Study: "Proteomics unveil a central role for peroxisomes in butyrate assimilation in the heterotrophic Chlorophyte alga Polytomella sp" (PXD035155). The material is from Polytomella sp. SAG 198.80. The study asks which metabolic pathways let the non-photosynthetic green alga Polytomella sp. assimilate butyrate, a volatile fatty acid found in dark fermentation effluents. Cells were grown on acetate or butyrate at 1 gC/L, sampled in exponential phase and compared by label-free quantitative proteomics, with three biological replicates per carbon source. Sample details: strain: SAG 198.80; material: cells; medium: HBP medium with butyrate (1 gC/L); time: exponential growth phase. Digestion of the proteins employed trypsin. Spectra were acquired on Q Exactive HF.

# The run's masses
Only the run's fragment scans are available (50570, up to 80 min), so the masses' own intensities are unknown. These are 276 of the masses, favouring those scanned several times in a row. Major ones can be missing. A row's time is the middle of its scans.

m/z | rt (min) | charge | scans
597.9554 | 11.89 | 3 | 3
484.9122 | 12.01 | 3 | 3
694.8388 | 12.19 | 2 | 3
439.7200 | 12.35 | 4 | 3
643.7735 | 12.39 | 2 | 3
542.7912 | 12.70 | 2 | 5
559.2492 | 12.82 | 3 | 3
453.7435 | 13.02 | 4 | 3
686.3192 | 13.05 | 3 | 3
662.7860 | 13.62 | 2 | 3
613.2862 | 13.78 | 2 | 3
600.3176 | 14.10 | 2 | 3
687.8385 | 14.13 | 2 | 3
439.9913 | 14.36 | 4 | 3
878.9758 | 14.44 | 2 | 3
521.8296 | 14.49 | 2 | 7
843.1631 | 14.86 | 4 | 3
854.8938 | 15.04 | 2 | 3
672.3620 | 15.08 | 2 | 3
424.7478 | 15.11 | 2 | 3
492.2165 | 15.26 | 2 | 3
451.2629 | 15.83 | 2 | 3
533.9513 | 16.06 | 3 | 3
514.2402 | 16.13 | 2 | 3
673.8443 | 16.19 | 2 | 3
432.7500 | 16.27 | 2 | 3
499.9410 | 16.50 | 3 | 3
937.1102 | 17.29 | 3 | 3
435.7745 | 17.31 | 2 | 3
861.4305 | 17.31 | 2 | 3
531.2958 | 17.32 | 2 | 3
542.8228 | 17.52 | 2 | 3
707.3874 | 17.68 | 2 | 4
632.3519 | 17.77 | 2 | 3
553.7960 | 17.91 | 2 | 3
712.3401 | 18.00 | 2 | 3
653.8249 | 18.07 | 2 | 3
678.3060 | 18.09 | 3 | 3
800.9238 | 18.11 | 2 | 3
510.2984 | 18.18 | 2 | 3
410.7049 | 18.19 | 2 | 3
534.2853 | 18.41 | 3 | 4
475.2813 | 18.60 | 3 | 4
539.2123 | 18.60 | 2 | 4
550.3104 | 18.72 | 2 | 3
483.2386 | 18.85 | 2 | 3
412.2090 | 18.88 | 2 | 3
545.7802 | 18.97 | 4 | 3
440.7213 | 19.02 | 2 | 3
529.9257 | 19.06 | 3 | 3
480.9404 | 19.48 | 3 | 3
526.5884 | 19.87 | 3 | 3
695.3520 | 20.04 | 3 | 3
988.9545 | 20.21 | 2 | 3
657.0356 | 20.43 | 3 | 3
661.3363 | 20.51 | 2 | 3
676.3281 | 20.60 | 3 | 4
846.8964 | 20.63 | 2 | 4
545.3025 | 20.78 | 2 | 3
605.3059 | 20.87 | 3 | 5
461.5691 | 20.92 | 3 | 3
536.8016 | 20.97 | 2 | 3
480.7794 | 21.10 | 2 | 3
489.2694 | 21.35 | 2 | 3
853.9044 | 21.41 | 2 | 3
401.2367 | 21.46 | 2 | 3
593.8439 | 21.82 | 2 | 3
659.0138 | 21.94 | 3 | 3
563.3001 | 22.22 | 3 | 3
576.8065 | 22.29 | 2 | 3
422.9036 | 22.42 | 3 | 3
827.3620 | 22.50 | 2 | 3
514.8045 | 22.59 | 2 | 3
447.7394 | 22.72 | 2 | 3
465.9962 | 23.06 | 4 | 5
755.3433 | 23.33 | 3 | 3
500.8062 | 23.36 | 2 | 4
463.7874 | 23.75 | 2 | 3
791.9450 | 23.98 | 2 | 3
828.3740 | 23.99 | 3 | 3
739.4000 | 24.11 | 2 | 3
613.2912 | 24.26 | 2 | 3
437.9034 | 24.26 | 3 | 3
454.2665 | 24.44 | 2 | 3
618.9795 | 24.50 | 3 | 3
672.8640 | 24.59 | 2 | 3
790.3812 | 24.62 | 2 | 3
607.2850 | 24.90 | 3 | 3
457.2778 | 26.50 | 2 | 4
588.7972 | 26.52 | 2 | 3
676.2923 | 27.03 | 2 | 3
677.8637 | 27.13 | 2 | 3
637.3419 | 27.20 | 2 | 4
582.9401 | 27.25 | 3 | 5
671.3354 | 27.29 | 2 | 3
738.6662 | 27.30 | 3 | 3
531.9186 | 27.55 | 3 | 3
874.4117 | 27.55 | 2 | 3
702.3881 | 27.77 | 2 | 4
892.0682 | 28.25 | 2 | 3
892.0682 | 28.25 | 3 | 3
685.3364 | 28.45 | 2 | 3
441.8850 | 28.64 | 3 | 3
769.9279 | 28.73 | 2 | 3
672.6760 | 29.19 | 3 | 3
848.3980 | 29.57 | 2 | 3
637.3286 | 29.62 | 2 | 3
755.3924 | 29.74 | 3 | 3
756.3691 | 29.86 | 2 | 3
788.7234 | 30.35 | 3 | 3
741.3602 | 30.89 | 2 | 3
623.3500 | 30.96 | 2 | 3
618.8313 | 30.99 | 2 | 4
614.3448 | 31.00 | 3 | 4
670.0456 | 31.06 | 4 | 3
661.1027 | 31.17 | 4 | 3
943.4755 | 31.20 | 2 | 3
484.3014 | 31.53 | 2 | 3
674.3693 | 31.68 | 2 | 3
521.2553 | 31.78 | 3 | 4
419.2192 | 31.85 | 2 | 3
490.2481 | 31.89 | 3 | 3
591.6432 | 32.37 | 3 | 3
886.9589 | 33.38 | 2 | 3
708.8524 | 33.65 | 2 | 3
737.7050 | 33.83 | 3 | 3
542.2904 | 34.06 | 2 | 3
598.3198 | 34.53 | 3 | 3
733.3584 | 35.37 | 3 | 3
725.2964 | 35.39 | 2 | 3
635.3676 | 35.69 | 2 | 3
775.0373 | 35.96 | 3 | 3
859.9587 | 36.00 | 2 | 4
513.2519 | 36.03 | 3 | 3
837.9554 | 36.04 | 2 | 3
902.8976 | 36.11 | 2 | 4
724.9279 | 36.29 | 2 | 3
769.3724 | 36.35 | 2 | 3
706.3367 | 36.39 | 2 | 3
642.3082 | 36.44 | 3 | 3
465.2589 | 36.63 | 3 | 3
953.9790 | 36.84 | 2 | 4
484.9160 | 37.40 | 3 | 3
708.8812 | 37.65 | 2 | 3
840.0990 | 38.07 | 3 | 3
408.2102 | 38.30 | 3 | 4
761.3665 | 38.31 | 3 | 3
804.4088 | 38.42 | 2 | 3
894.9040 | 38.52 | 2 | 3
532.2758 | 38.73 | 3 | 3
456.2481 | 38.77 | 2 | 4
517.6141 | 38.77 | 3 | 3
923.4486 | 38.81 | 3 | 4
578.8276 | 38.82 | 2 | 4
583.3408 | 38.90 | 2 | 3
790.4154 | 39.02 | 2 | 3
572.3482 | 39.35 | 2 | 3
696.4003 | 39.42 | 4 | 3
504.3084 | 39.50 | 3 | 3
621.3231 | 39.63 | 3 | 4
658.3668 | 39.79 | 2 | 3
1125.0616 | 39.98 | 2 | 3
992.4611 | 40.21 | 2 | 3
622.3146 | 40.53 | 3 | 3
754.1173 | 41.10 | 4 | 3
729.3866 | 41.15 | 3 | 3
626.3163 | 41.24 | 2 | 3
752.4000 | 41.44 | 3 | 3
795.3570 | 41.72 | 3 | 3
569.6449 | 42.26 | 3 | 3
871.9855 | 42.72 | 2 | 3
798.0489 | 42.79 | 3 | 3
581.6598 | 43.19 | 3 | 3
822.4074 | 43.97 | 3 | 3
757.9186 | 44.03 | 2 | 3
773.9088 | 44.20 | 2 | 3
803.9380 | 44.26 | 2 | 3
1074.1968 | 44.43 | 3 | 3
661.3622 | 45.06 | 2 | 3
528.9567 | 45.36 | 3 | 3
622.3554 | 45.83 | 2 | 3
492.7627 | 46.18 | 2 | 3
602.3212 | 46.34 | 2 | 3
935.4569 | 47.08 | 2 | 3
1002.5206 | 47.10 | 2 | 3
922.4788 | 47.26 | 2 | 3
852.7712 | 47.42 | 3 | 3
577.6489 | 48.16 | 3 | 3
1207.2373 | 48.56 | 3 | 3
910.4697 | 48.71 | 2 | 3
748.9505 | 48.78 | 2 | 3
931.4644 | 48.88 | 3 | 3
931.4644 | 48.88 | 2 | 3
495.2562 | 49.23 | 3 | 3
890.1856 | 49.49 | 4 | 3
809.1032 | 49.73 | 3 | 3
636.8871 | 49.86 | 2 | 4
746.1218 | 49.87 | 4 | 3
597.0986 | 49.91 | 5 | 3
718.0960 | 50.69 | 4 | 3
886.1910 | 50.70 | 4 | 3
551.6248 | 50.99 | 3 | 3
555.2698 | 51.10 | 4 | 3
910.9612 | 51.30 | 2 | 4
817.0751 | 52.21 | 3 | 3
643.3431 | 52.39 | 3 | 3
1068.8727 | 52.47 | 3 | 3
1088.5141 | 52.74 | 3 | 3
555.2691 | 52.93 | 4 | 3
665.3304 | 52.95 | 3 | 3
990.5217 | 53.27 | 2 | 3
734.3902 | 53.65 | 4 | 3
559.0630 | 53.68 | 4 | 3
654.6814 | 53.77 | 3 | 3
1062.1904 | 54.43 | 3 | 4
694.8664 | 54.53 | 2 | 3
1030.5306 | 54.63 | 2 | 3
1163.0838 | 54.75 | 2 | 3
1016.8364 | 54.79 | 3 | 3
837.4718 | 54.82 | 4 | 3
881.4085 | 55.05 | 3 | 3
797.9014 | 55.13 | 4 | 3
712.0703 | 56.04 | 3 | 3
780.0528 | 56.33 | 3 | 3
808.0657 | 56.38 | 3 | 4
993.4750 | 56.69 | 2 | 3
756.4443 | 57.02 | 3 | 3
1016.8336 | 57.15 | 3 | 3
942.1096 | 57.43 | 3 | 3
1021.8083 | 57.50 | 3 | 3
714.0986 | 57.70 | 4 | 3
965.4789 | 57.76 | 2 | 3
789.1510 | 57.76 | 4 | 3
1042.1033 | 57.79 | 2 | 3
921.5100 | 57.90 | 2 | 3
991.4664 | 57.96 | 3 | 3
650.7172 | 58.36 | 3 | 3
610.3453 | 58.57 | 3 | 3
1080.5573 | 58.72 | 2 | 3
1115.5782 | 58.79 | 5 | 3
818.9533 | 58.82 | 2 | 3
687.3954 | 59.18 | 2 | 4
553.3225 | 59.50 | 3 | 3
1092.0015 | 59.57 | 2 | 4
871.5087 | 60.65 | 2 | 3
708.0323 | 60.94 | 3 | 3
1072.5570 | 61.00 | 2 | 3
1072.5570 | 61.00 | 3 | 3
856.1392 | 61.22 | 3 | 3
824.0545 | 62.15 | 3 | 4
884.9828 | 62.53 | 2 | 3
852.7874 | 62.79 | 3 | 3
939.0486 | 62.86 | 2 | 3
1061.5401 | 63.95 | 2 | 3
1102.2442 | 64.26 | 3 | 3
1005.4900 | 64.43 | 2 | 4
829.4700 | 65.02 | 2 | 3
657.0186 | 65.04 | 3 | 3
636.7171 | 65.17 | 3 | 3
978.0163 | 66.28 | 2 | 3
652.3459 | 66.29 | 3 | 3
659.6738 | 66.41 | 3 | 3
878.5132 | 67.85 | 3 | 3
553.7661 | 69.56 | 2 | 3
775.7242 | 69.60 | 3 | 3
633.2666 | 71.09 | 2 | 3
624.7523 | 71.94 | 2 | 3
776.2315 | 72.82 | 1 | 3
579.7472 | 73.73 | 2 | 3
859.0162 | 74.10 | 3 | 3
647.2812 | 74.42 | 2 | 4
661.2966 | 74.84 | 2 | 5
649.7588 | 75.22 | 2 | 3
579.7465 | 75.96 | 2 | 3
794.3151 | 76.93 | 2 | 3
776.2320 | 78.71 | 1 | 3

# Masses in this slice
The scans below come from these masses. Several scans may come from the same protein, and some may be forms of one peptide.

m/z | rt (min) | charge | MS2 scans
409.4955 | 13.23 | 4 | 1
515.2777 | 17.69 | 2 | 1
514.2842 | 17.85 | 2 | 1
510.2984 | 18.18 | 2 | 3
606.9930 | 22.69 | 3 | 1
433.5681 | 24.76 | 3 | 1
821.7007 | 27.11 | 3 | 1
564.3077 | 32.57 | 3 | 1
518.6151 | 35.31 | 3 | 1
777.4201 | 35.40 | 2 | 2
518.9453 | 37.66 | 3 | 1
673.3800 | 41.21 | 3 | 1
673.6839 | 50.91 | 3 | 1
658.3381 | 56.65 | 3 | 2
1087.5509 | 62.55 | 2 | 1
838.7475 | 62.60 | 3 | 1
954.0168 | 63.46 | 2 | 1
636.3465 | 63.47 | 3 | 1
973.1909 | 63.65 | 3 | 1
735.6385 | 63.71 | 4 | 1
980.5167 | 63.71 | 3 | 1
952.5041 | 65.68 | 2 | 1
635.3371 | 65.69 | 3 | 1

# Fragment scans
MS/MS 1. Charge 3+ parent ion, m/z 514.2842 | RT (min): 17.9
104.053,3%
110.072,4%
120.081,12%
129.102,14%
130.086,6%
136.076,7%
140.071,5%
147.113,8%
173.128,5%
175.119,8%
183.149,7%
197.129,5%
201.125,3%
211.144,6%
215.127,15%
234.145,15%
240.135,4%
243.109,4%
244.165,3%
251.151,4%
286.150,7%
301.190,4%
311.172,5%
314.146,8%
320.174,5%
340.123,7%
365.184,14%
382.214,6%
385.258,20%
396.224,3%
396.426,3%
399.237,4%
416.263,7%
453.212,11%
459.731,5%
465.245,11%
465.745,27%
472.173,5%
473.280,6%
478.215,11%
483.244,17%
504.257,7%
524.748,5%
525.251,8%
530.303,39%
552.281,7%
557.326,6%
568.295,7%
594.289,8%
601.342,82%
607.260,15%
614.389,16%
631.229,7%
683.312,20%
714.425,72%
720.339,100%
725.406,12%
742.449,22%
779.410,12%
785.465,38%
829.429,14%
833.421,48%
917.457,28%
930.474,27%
Peptide call: NPLGKVPLLEDESK at M+2
Chance of being right: 85%
Not ruled out: N(+0.98)PLGKVPLLEDESK at M+1 (prob. 15%)
Either deamidation, or the instrument picked a heavier isotope.
Annotation for the leading candidate:
y1-H2O: 129.10
y1-NH3: 130.09
y1: 147.11
y2: 234.15
b4-NH3: 365.18
b4: 382.21
y8²⁺: 465.75
y4: 478.22
int(PLLED): 568.30
y5: 607.26
y6: 720.34
y7: 833.42
y8: 930.47

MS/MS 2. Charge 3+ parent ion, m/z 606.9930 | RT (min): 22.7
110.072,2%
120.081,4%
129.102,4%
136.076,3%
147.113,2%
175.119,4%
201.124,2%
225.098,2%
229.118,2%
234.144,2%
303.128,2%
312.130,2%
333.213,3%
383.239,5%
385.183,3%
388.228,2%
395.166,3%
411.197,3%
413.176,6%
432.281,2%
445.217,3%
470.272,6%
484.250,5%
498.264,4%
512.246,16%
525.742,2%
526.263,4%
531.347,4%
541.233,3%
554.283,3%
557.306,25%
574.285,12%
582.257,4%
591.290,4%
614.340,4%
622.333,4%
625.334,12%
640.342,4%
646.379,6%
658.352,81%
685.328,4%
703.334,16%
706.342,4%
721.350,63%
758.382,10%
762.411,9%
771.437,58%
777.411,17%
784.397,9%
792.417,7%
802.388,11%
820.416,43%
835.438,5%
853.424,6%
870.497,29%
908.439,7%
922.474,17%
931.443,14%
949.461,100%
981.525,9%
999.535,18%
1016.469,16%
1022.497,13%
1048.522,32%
Peptide call: KTNTEFVEVITSSHVK
Chance of being right: 99%
Annotation:
imm H: 110.07
imm F: 120.08
y1-H2O: 129.10
y1: 147.11
int(VE-CO): 201.12
int(SH): 225.10
int(VE): 229.12
int(SSH): 312.13
y3: 383.24
int(SSHV): 411.20
int(TSSH): 413.18
y4: 470.27
y5: 557.31
b5: 574.29
y11-H2O²⁺: 614.34
y6-H2O: 640.34
y6: 658.35
b6-H2O: 703.33
b6: 721.35
y7: 771.44
b7: 820.42
y8: 870.50
b8-H2O: 931.44
b8: 949.46
y9-H2O: 981.53
y9: 999.54
b9: 1048.52

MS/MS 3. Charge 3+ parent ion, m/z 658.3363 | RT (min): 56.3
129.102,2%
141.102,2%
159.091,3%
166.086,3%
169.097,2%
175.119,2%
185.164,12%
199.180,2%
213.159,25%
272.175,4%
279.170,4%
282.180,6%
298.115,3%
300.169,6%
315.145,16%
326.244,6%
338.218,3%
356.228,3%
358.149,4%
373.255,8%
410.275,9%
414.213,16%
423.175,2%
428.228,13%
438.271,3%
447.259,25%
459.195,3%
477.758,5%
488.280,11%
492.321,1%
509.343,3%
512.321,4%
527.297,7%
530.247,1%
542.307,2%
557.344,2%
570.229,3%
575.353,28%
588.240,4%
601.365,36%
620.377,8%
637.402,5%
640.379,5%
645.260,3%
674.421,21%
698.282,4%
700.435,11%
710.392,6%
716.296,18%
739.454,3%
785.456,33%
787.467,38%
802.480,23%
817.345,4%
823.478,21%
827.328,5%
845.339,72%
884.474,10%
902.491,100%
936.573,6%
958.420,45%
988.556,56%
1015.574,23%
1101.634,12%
Peptide call: none found
Several fragments fit a peptide of similar m/z: VLIWQVKPALF (2+), giving y1 166.09, b2 213.16, y2 279.17, b3 326.24, y4 447.26, b4 512.32, y5 575.35, b5 640.38, y6 674.42, b6 739.45, y7 802.48, y8 988.56

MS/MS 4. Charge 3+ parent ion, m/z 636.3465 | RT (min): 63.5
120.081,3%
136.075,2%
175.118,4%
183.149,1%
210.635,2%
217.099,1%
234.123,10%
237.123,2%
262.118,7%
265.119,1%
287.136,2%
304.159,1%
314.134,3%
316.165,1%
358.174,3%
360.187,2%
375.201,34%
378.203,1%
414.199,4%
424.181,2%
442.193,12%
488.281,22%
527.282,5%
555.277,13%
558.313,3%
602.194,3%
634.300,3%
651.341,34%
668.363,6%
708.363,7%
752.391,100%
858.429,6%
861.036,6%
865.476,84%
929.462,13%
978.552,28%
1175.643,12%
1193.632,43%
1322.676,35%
Peptide call: NFLLPESGAILTYLAER
Chance of being right: 98%
Annotation:
imm F: 120.08
imm Y: 136.08
y1: 175.12
a2: 234.12
int(TY-CO): 237.12
b2: 262.12
int(TY): 265.12
y2-NH3: 287.14
y2: 304.16
int(PES): 314.13
b3-NH3: 358.17
b3: 375.20
int(PESGA): 442.19
b4: 488.28
int(PESGAI): 555.28
y5: 651.34
y6: 752.39
b8: 858.43
y7: 865.48
b9: 929.46
y8: 978.55
y11-H2O: 1175.64
y11: 1193.63
y12: 1322.68

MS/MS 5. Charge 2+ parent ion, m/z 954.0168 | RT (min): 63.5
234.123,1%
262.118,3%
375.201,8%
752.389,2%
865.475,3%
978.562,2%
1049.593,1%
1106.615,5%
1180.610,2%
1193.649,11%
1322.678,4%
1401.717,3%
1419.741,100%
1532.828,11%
The same neutral mass as scan 4, at another charge and at about the same time. Recurring here: scan 4's b2, b3, y6, y7, y8, y11 and y12.
Peptide call: NFLLPESGAILTYLAER
Chance of being right: 99%
Annotation:
a2: 234.12
b2: 262.12
b3: 375.20
y6: 752.39
y7: 865.48
y8: 978.56
y9: 1049.59
y10: 1106.62
y11: 1193.65
y12: 1322.68
b13: 1419.74
b14: 1532.83

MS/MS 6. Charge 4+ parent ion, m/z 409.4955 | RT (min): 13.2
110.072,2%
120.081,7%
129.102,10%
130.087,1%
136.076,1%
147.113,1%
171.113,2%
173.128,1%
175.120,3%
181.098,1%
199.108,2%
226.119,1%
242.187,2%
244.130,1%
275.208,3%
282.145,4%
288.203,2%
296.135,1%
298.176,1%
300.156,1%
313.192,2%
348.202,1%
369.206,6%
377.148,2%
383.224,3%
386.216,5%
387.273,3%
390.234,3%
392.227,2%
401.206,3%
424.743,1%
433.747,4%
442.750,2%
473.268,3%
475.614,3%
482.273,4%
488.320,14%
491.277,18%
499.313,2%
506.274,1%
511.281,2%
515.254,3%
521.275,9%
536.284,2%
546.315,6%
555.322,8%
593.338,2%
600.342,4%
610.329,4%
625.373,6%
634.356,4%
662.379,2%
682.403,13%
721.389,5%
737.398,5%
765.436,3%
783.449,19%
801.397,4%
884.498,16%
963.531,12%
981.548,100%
Peptide call: IPTTLKPTTGHTVLR
Chance of being right: 99%
Annotation:
imm H: 110.07
int(PT-CO): 171.11
y1: 175.12
int(PT-H2O): 181.10
int(PT): 199.11
int(LK): 242.19
int(PTT-H2O): 282.15
y2: 288.20
int(TGH): 296.14
int(PTT): 300.16
y5²⁺: 313.19
b11³⁺: 383.22
y3: 387.27
y7²⁺: 392.23
y8-H2O²⁺: 433.75
y8²⁺: 442.75
y13³⁺: 475.61
y9-H2O²⁺: 482.27
y4: 488.32
y9²⁺: 491.28
y10-H2O²⁺: 546.32
y10²⁺: 555.32
y5: 625.37
y12²⁺: 662.38
y6: 682.40
y7-H2O: 765.44
y7: 783.45
y8: 884.50
y9-H2O: 963.53
y9: 981.55
Another precursor seems to contribute: FNDESLMDKK (3+), giving y1 147.11, y2 275.21, b3 377.15, y3 390.23, y4 521.28, y5 634.36, y6 721.39

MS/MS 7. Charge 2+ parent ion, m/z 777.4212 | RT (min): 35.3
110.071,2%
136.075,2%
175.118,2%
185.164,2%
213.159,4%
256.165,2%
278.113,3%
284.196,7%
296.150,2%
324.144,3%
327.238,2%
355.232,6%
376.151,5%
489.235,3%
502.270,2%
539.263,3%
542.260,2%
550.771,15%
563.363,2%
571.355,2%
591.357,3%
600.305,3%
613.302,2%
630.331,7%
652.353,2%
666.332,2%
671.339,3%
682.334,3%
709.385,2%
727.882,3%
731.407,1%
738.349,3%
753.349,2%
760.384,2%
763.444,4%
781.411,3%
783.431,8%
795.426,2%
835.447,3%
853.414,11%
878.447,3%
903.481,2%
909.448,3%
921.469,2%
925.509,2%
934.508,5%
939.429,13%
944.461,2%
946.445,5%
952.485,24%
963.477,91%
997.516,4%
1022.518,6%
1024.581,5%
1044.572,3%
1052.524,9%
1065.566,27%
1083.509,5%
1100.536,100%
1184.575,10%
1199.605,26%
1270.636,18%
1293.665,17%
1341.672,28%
Peptide call: VLAAVHWFQNNVR
Chance of being right: 99%
Annotation:
imm H: 110.07
y1: 175.12
a2: 185.16
b2: 213.16
int(LAA): 256.17
b3: 284.20
int(HW-CO): 296.15
int(HW): 324.14
a4: 327.24
b4: 355.23
y4: 502.27
y8-NH3²⁺: 542.26
y8²⁺: 550.77
a6: 563.36
b6: 591.36
y9²⁺: 600.31
y5-NH3: 613.30
y5: 630.33
y11²⁺: 671.34
y12²⁺: 727.88
y7-NH3: 946.45
y7: 963.48
y8-NH3: 1083.51
y8: 1100.54
y9: 1199.61
y10: 1270.64
y11: 1341.67

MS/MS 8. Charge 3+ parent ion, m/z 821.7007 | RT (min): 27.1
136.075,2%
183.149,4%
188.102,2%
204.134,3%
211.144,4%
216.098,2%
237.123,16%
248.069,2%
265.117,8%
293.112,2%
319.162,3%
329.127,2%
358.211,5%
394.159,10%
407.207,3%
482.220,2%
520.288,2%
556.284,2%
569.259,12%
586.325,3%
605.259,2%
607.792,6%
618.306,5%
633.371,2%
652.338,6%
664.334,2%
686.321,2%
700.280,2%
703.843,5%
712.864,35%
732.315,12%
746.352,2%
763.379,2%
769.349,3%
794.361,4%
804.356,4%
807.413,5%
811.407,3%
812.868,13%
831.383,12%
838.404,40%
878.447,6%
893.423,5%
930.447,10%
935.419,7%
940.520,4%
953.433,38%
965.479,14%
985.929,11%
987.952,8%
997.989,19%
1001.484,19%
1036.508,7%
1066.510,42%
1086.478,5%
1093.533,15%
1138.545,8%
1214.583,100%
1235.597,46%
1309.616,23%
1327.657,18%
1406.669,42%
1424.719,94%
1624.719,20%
Peptide call: TYEVSC(+57.02)VSMGNPHAVVYSYDGK
Chance of being right: 99%
Annotation:
imm Y: 136.08
y2: 204.13
a2: 237.12
b2: 265.12
y3: 319.16
b3: 394.16
y4: 482.22
y5: 569.26
y11²⁺: 618.31
y13²⁺: 703.84
y6: 732.32
y14²⁺: 769.35
y15-NH3²⁺: 804.36
y15²⁺: 812.87
y7: 831.38
y8: 930.45
y18²⁺: 985.93
y9: 1001.48
y10: 1138.55
y11: 1235.60
y13: 1406.67
y15: 1624.72

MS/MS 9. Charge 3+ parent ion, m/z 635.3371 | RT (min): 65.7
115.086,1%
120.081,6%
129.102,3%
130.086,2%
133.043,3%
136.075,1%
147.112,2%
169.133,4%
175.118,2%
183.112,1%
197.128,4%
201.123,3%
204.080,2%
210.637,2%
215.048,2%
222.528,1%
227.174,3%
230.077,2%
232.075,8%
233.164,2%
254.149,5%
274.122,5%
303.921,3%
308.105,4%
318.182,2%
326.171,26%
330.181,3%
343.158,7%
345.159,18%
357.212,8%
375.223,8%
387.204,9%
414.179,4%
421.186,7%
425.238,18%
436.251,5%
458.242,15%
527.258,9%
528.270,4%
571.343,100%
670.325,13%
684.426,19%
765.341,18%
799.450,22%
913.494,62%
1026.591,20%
Peptide call: AC(+57.02)LLFC(+57.02)LLNDLPVEVK
Chance of being right: 99%
Annotation:
imm F: 120.08
y1-H2O: 129.10
y1-NH3: 130.09
imm C(cam): 133.04
y1: 147.11
int(PV-CO): 169.13
int(PV): 197.13
a2: 204.08
int(LL): 227.17
int(ND): 230.08
b2: 232.08
int(C(+57.02)L): 274.12
int(FC(+57.02)): 308.11
int(DLP): 326.17
int(LND): 343.16
b3: 345.16
y3-H2O: 357.21
y3: 375.22
int(C(+57.02)LL): 387.20
int(LFC(+57.02)): 421.19
int(DLPV): 425.24
b4: 458.24
y5: 571.34
y6: 684.43
b6: 765.34
y7: 799.45
y8: 913.49
y9: 1026.59

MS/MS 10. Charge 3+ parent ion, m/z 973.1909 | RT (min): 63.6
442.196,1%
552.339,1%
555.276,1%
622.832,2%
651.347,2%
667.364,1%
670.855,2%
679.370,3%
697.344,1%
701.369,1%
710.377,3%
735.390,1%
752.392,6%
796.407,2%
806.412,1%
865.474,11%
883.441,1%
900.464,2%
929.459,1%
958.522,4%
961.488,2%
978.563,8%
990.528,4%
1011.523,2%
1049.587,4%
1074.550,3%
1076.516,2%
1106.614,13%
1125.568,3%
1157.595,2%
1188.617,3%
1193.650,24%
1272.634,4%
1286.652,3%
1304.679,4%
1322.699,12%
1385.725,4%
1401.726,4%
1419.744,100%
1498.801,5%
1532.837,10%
Relative to scan 5, the neutral mass is about 1010.53 Da heavier. Recurring here: scan 5's y6, y7, y8, y9, y10, y11 and y12. Moved by the same mass: scan 5's b2 to 1272.63 (b11 here), b3 to 1385.73 (b12 here).
Peptide call: VPLLEDESKNFLLPESGAILTYLAER
Chance of being right: 99%
Annotation:
b5: 552.34
int(PESGAI): 555.28
y5: 651.35
b6: 667.36
y13-H2O²⁺: 701.37
y13²⁺: 710.38
y6: 752.39
b7: 796.41
y7: 865.47
b8: 883.44
b18-H2O²⁺: 961.49
y8: 978.56
b9: 1011.52
y9: 1049.59
y10: 1106.61
b10: 1125.57
y11: 1193.65
b11: 1272.63
y23²⁺: 1304.68
y12: 1322.70
b12: 1385.73
y13-H2O: 1401.73
y13: 1419.74
b13: 1498.80
y14: 1532.84

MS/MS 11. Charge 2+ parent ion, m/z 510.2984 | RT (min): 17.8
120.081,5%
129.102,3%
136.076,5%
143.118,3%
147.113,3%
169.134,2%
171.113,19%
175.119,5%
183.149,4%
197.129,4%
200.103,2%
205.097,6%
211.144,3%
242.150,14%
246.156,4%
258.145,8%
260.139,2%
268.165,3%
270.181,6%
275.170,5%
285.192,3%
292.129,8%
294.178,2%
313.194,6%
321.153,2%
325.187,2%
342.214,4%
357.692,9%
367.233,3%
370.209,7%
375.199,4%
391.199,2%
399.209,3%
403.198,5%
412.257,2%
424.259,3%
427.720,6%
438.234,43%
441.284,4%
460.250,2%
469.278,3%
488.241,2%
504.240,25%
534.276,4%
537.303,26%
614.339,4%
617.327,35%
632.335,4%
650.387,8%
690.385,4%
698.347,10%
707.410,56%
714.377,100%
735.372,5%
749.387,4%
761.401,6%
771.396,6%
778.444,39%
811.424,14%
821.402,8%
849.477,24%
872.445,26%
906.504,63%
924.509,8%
Peptide call: LGAAGLVYQK
Chance of being right: 99%
Annotation:
y1-H2O: 129.10
imm Y: 136.08
a2: 143.12
y1: 147.11
b2: 171.11
int(GAA): 200.10
b3: 242.15
y2-NH3: 258.15
int(GLV): 270.18
y2: 275.17
int(YQ): 292.13
a5: 342.21
b5: 370.21
int(VYQ): 391.20
y3: 438.23
y4: 537.30
y5: 650.39
y6-NH3: 690.39
y6: 707.41
y7: 778.44
y8: 849.48
y9: 906.50

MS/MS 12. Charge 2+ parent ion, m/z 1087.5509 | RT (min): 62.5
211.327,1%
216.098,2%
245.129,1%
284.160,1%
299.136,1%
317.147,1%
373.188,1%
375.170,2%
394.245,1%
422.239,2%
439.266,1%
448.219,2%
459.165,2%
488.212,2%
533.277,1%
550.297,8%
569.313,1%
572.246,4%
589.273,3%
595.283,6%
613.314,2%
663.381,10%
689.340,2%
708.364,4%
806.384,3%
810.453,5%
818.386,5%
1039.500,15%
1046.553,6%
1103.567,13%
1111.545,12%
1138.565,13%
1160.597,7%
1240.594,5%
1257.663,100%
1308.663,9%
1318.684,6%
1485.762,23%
Peptide call: SQTC(+57.02)LVDLPGGPLQIFWDK
Chance of being right: 99%
Annotation:
b2: 216.10
b3-H2O: 299.14
b3: 317.15
int(C(+57.02)LV): 373.19
int(TC(+57.02)L): 375.17
int(PGGPL): 422.24
y3: 448.22
b4-H2O: 459.17
int(C(+57.02)LVD): 488.21
int(PGGPLQ): 550.30
b5-H2O: 572.25
y4: 595.28
b6: 689.34
y5: 708.36
y8: 1046.55
y9: 1103.57
y10: 1160.60
y11: 1257.66
y13: 1485.76

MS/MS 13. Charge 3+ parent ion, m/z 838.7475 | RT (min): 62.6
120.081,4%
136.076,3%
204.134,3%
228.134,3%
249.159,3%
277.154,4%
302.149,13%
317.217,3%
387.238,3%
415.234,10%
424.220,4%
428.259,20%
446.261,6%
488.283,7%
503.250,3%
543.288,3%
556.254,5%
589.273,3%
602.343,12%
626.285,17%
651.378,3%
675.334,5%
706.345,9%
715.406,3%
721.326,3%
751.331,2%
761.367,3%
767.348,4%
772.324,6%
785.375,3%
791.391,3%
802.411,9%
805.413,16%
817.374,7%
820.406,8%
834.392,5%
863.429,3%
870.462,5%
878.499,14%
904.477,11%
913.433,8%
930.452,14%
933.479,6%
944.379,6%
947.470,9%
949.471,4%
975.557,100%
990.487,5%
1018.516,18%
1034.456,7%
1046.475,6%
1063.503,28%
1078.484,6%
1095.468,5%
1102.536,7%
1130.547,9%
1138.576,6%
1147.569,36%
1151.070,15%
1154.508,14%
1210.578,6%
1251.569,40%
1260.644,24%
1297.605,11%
Peptide call: NFGIGGDGVIFALPPIGDTDYSMR at M+2
Chance of being right: 90%
Annotation:
imm F: 120.08
imm Y: 136.08
int(GIG): 228.13
y4: 556.25
y11²⁺: 626.29
y6: 772.32
b9: 817.37
b10-NH3: 913.43
b10: 930.45
y8: 944.38
b12-H2O: 1130.55
y10: 1154.51
y11: 1251.57

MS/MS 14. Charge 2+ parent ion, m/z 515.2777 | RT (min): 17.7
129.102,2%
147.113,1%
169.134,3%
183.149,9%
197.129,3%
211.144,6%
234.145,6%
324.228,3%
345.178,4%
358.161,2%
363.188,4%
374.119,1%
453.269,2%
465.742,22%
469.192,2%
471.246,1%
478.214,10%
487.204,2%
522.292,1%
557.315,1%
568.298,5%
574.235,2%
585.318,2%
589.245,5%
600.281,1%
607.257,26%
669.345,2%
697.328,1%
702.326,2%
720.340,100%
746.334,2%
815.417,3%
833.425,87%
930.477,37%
Peptide call: VPLLEDESK
Chance of being right: 99%
Annotation:
y1-H2O: 129.10
y1: 147.11
a2: 169.13
int(PL-CO): 183.15
b2: 197.13
int(PL): 211.14
y2: 234.15
int(PLL): 324.23
y3-H2O: 345.18
int(LED): 358.16
y3: 363.19
int(EDE): 374.12
int(PLLE): 453.27
y8²⁺: 465.74
int(LLED): 471.25
y4: 478.21
int(LEDE): 487.20
int(PLLED): 568.30
y5-H2O: 589.25
y5: 607.26
y6-H2O: 702.33
y6: 720.34
y7-H2O: 815.42
y7: 833.43
y8: 930.48

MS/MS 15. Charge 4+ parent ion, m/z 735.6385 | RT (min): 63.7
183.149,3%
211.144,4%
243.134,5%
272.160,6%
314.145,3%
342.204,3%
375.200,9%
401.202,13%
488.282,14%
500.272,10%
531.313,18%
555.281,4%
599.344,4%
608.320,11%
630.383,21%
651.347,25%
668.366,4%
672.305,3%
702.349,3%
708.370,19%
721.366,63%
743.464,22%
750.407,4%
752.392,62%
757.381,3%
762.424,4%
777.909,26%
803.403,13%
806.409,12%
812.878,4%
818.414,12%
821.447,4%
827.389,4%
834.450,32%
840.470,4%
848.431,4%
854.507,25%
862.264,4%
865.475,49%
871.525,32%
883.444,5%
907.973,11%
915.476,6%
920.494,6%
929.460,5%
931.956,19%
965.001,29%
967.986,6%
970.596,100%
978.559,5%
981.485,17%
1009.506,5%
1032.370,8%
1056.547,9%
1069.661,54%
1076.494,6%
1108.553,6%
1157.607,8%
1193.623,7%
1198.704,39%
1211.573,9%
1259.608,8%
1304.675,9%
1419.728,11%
Peptide call: VPLLEDESKNFLLPESGAILTYLAER and a sodium ion in place of a proton (+21.982 Da), position not fixed by the fragments
Chance of being right: 40%
Not ruled out: anything else (prob. 60%)
Annotation:
y3: 375.20
y4: 488.28
y5: 651.35
y13²⁺: 721.37
y6: 752.39
y14²⁺: 777.91
y15²⁺: 834.45
y7: 865.48
b8: 883.44
y16²⁺: 907.97
y17²⁺: 965.00
y8: 978.56
b18²⁺: 981.49
b10-NH3: 1108.55

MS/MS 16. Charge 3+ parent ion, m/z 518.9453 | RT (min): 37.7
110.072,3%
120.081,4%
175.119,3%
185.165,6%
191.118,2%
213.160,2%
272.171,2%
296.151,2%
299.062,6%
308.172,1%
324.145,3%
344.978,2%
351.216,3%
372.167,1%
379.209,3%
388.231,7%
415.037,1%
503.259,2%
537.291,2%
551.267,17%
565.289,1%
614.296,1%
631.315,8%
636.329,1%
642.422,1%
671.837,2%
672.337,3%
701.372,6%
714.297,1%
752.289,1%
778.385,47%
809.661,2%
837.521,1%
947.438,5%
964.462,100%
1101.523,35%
Relative to scan 7, the neutral mass is about 0.99 Da heavier. The peaks in common include scan 7's b2 and y1. Shifted by that mass, divided by the ion's charge: that scan's y4 to 503.26, y5 to 631.32, y7 to 964.46, y8 to 1101.52, y8²⁺ to 551.27.
Peptide call: VLAAVHWFQN(+0.98)NVR
Chance of being right: 98%
Annotation:
imm H: 110.07
imm F: 120.08
y1: 175.12
a2: 185.17
b2: 213.16
int(HW-CO): 296.15
int(AVH): 308.17
int(HW): 324.15
int(AAVH): 379.21
y3: 388.23
y4: 503.26
y8²⁺: 551.27
y5: 631.32
y11²⁺: 671.84
y11²⁺ isotope: 672.34
y6: 778.39
y7-NH3: 947.44
y7: 964.46
y8: 1101.52

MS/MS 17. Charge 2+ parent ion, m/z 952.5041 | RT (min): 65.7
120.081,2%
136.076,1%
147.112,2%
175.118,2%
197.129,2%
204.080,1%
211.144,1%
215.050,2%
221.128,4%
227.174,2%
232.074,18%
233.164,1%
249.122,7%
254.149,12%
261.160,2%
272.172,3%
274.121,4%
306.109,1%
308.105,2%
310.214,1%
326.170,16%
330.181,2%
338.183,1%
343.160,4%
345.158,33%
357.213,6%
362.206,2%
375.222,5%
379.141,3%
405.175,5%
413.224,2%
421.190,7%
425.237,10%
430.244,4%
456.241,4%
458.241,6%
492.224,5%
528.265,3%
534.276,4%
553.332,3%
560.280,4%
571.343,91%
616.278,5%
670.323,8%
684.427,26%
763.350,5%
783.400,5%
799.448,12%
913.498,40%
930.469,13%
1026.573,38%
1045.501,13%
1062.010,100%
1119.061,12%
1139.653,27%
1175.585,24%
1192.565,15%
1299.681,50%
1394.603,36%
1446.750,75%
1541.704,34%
Same neutral mass as scan 9, in a different charge state and at about the same time. Shared peaks include scan 9's b4, y1, y3, y5, y6, y7, y8 and y9.
Peptide call: AC(+57.02)LLFC(+57.02)LLNDLPVEVK
Chance of being right: 99%
Annotation:
imm F: 120.08
y1: 147.11
int(PV): 197.13
a2: 204.08
int(LP): 211.14
int(LL): 227.17
b2: 232.07
int(LF-CO): 233.16
int(LF): 261.16
int(C(+57.02)L): 274.12
int(FC(+57.02)): 308.11
int(DLP): 326.17
int(LND): 343.16
b3: 345.16
y3-H2O: 357.21
y3: 375.22
int(LFC(+57.02)): 421.19
int(DLPV): 425.24
a4: 430.24
int(LLND): 456.24
b4: 458.24
int(C(+57.02)LLF): 534.28
y5-H2O: 553.33
y5: 571.34
y6: 684.43
y7: 799.45
y8: 913.50
y9: 1026.57
y10: 1139.65
y11: 1299.68
y12: 1446.75

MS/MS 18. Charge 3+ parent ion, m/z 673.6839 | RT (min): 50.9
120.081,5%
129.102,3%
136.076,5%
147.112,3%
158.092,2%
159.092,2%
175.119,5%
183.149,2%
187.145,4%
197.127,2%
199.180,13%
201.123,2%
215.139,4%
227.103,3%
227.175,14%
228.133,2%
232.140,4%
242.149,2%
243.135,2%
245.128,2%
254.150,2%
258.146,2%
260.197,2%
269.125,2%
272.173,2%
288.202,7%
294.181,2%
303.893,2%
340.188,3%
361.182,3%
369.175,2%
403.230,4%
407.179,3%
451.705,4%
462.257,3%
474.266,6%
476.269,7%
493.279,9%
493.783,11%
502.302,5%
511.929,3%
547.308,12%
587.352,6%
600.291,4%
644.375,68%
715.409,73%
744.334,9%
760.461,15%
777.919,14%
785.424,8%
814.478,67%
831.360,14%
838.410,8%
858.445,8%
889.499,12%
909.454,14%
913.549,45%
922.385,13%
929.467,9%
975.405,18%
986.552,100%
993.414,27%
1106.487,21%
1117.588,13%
Peptide call: TLAC(+57.02)GTGTC(+57.02)ALVVAGILEGR
Chance of being right: 99%
Annotation:
y1-NH3: 158.09
y1: 175.12
a2: 187.15
b2-H2O: 197.13
int(IL-CO): 199.18
b2: 215.14
int(IL): 227.18
int(VAG): 228.13
y2: 232.14
int(AGI): 242.15
int(LE): 243.14
y5²⁺: 294.18
y3: 361.18
y4: 474.27
y5: 587.35
y6: 644.38
y7: 715.41
b8-H2O: 744.33
y8: 814.48
y17-H2O²⁺: 858.45
y9: 913.55
b9: 922.39
b10-H2O: 975.41
b10: 993.41
b11: 1106.49

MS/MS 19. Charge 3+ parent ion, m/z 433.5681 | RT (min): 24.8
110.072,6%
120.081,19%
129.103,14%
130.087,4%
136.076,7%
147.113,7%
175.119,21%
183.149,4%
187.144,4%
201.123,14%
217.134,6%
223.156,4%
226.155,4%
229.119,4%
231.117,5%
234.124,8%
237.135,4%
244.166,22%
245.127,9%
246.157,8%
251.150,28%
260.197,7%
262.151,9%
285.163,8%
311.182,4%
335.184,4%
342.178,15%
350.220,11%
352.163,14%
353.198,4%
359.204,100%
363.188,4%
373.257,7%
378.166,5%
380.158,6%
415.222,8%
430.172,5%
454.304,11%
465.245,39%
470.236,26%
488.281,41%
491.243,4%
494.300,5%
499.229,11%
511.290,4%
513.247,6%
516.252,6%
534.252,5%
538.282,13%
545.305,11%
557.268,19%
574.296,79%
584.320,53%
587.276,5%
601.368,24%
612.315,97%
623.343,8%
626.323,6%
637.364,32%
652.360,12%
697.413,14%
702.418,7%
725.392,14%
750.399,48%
Peptide call: LHVDFLSQPSR
Chance of being right: 99%
Annotation:
imm H: 110.07
imm F: 120.08
y1: 175.12
int(LS): 201.12
a2: 223.16
int(HV): 237.14
y2-NH3: 245.13
b2: 251.15
y2: 262.15
y3-NH3: 342.18
b3: 350.22
int(HVD): 352.16
y3: 359.20
b4: 465.25
y4-NH3: 470.24
int(HVDF): 499.23
y5-NH3: 557.27
y5: 574.30
a5: 584.32
b5: 612.32
b6: 725.39

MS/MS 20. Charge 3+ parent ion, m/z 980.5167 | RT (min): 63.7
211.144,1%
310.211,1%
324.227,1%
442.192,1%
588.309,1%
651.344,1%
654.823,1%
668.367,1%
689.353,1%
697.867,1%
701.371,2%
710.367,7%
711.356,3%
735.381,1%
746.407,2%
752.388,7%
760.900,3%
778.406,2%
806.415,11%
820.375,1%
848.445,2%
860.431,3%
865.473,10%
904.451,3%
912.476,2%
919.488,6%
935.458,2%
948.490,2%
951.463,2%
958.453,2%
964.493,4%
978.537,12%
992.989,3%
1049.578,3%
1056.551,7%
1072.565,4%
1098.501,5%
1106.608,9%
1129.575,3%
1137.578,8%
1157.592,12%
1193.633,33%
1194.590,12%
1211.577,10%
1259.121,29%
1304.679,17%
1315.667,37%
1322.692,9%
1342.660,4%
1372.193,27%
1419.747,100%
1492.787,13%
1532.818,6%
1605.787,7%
Against scan 10, this peptide measures about 21.98 Da heavier. The peaks in common include scan 10's y7, y9, y10, y11, y12, y13, y13²⁺ and y14. Moved by the same mass, divided by the ion's charge: scan 10's b6 to 689.35, y23²⁺ to 1315.67.
Peptide call: VPLLEDESKNFLLPESGAILTYLAER with a sodium ion in place of a proton (+21.982 Da) (unlocalised)
Chance of being right: 90%
Annotation:
int(PL): 211.14
b3: 310.21
int(PLL): 324.23
int(PESGA): 442.19
y5: 651.34
b6: 689.35
y13-H2O²⁺: 701.37
y13²⁺: 710.37
y6: 752.39
b13²⁺: 760.90
y7-NH3: 848.45
y7: 865.47
y8: 978.54
y9: 1049.58
y10: 1106.61
y11: 1193.63
y21²⁺: 1194.59
y22²⁺: 1259.12
y12-H2O: 1304.68
y23²⁺: 1315.67
y12: 1322.69
y24²⁺: 1372.19
y13: 1419.75
y14: 1532.82

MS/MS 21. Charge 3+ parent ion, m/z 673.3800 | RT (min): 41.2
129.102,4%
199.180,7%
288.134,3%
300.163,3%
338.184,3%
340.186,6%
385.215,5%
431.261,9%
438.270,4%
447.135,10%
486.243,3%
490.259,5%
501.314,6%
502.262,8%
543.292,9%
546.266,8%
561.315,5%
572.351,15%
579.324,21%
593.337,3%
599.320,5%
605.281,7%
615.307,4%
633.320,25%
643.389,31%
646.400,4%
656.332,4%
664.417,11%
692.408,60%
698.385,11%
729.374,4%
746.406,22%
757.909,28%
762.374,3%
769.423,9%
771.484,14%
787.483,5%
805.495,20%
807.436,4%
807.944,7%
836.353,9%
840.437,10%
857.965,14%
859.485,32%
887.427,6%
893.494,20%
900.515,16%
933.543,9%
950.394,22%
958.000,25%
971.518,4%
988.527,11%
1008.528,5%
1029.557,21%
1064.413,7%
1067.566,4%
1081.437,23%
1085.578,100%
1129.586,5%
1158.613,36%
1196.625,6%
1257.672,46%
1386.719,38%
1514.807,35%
Peptide call: VHTLAGLIQPELLSDGQVK
Chance of being right: 99%
Annotation:
y1-H2O: 129.10
b3: 338.18
int(PEL): 340.19
y4: 431.26
y10²⁺: 543.29
b6-H2O: 561.32
b6: 579.32
y6-H2O: 615.31
y6: 633.32
a7: 664.42
b7: 692.41
y7-NH3: 729.37
y7: 746.41
b8-H2O: 787.48
b8: 805.50
y8: 859.49
b9: 933.54
y9-NH3: 971.52
y9: 988.53
y10-H2O: 1067.57
y10: 1085.58
y11-NH3: 1196.63

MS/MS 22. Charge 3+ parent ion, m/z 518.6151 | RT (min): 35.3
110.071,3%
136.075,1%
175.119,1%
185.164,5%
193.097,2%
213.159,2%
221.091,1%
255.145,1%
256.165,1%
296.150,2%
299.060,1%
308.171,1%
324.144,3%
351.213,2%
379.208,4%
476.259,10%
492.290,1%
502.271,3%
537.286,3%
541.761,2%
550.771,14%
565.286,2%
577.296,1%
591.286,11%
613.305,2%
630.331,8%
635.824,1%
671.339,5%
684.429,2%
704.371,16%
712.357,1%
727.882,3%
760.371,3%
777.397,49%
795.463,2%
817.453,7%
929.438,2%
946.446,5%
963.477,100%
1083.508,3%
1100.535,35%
Same neutral mass as scan 7, at another charge and at about the same time. Shared peaks include that scan's y1, y4, y5, y7, y8, y8²⁺, y11²⁺ and y12²⁺.
Peptide call: VLAAVHWFQNNVR
Chance of being right: 99%
Annotation:
imm H: 110.07
y1: 175.12
a2: 185.16
b2: 213.16
int(LAA): 256.17
int(HW-CO): 296.15
int(AVH): 308.17
int(HW): 324.14
int(AAVH): 379.21
y4: 502.27
y8²⁺: 550.77
y5-NH3: 613.31
y5: 630.33
y10²⁺: 635.82
y11²⁺: 671.34
y12²⁺: 727.88
y6-NH3: 760.37
y6: 777.40
y7-NH3: 946.45
y7: 963.48
y8-NH3: 1083.51
y8: 1100.54

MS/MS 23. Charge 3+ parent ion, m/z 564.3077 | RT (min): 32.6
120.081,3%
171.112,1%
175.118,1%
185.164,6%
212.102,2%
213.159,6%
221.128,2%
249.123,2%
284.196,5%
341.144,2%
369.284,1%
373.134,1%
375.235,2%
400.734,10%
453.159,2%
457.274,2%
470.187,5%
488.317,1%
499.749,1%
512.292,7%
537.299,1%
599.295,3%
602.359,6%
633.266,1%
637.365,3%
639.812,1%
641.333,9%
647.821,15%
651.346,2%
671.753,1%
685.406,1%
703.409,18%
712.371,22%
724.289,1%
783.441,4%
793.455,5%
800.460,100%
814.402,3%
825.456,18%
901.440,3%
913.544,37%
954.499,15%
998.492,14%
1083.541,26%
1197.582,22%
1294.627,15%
Peptide call: LGLIPNEEIAEHSLR
Chance of being right: 99%
Annotation:
b2: 171.11
y1: 175.12
b3: 284.20
int(PNE): 341.14
int(NEE): 373.13
y3: 375.24
int(PNEE): 470.19
y4: 512.29
y10²⁺: 599.30
y5: 641.33
y11²⁺: 647.82
y6: 712.37
y7: 825.46
y8: 954.50
y9: 1083.54
y10: 1197.58
y11: 1294.63
Another precursor seems to contribute: LVLPTNTLVR (2+), giving b2 213.16, y4 488.32, y5 602.36, y6 703.41, y7 800.46, y8 913.54

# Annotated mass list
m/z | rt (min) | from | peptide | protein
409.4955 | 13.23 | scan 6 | IPTTLKPTTGHTVLR | diaminopimelate epimerase (A0A7S0VFM3)
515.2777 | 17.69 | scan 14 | VPLLEDESK | GST N-terminal domain-containing protein (A0A7S0VEM9)
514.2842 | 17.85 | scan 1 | NPLGKVPLLEDESK at M+2 | GST N-terminal domain-containing protein (A0A7S0VEM9)
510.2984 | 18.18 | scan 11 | LGAAGLVYQK | GST N-terminal domain-containing protein (A0A7S0VEM9)
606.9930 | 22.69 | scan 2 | KTNTEFVEVITSSHVK | diaminopimelate epimerase (A0A7S0VFM3)
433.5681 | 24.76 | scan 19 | LHVDFLSQPSR | GST N-terminal domain-containing protein (A0A7S0VEM9)
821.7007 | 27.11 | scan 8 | TYEVSC(+57.02)VSMGNPHAVVYSYDGK | diaminopimelate epimerase (A0A7S0VFM3)
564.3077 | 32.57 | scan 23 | LGLIPNEEIAEHSLR | GST N-terminal domain-containing protein (A0A7S0VEM9)
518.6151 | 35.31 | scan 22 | VLAAVHWFQNNVR | GST N-terminal domain-containing protein (A0A7S0VEM9)
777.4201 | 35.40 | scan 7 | VLAAVHWFQNNVR | GST N-terminal domain-containing protein (A0A7S0VEM9)
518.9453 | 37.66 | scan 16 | VLAAVHWFQN(+0.98)NVR | GST N-terminal domain-containing protein (A0A7S0VEM9)
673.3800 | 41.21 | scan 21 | VHTLAGLIQPELLSDGQVK | diaminopimelate epimerase (A0A7S0VFM3)
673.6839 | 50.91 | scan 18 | TLAC(+57.02)GTGTC(+57.02)ALVVAGILEGR | diaminopimelate epimerase (A0A7S0VFM3)
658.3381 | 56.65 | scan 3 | unknown | -
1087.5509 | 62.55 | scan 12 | SQTC(+57.02)LVDLPGGPLQIFWDK | diaminopimelate epimerase (A0A7S0VFM3)
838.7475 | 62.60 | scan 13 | NFGIGGDGVIFALPPIGDTDYSMR at M+2 | diaminopimelate epimerase (A0A7S0VFM3)
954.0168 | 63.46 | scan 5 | NFLLPESGAILTYLAER | GST N-terminal domain-containing protein (A0A7S0VEM9)
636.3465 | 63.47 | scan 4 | NFLLPESGAILTYLAER | GST N-terminal domain-containing protein (A0A7S0VEM9)
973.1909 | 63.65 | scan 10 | VPLLEDESKNFLLPESGAILTYLAER | GST N-terminal domain-containing protein (A0A7S0VEM9)
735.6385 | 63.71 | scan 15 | VPLLEDESKNFLLPESGAILTYLAER + a sodium ion in place of a proton (+21.982 Da) (site open) (only a guess) | GST N-terminal domain-containing protein (A0A7S0VEM9), if the peptide is right
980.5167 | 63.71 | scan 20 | VPLLEDESKNFLLPESGAILTYLAER with a sodium ion in place of a proton (+21.982 Da) (unlocalised) | GST N-terminal domain-containing protein (A0A7S0VEM9)
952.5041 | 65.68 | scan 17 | AC(+57.02)LLFC(+57.02)LLNDLPVEVK | GST N-terminal domain-containing protein (A0A7S0VEM9)
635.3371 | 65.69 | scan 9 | AC(+57.02)LLFC(+57.02)LLNDLPVEVK | GST N-terminal domain-containing protein (A0A7S0VEM9)

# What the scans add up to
- Scans 1, 4, 5, 7, 9, 10, 11, 14, 16, 17, 19, 20, 22 and 23: 9 peptides of GST N-terminal domain-containing protein (PPAR00522_LOCUS17437, A0A7S0VEM9, Polytomella parva). These scans cover residues 5-31, 49-79, 97-119 and 125-139 of its 282 residues. Scan 15 may belong here too.
- Scans 2, 6, 8, 12, 13, 18 and 21: 7 peptides of diaminopimelate epimerase (PPAR00522_LOCUS17895, A0A7S0VFM3, Polytomella parva). These scans cover residues 65-88, 124-142, 155-169, 178-199, 226-241, 252-271 and 275-293 of its 314 residues.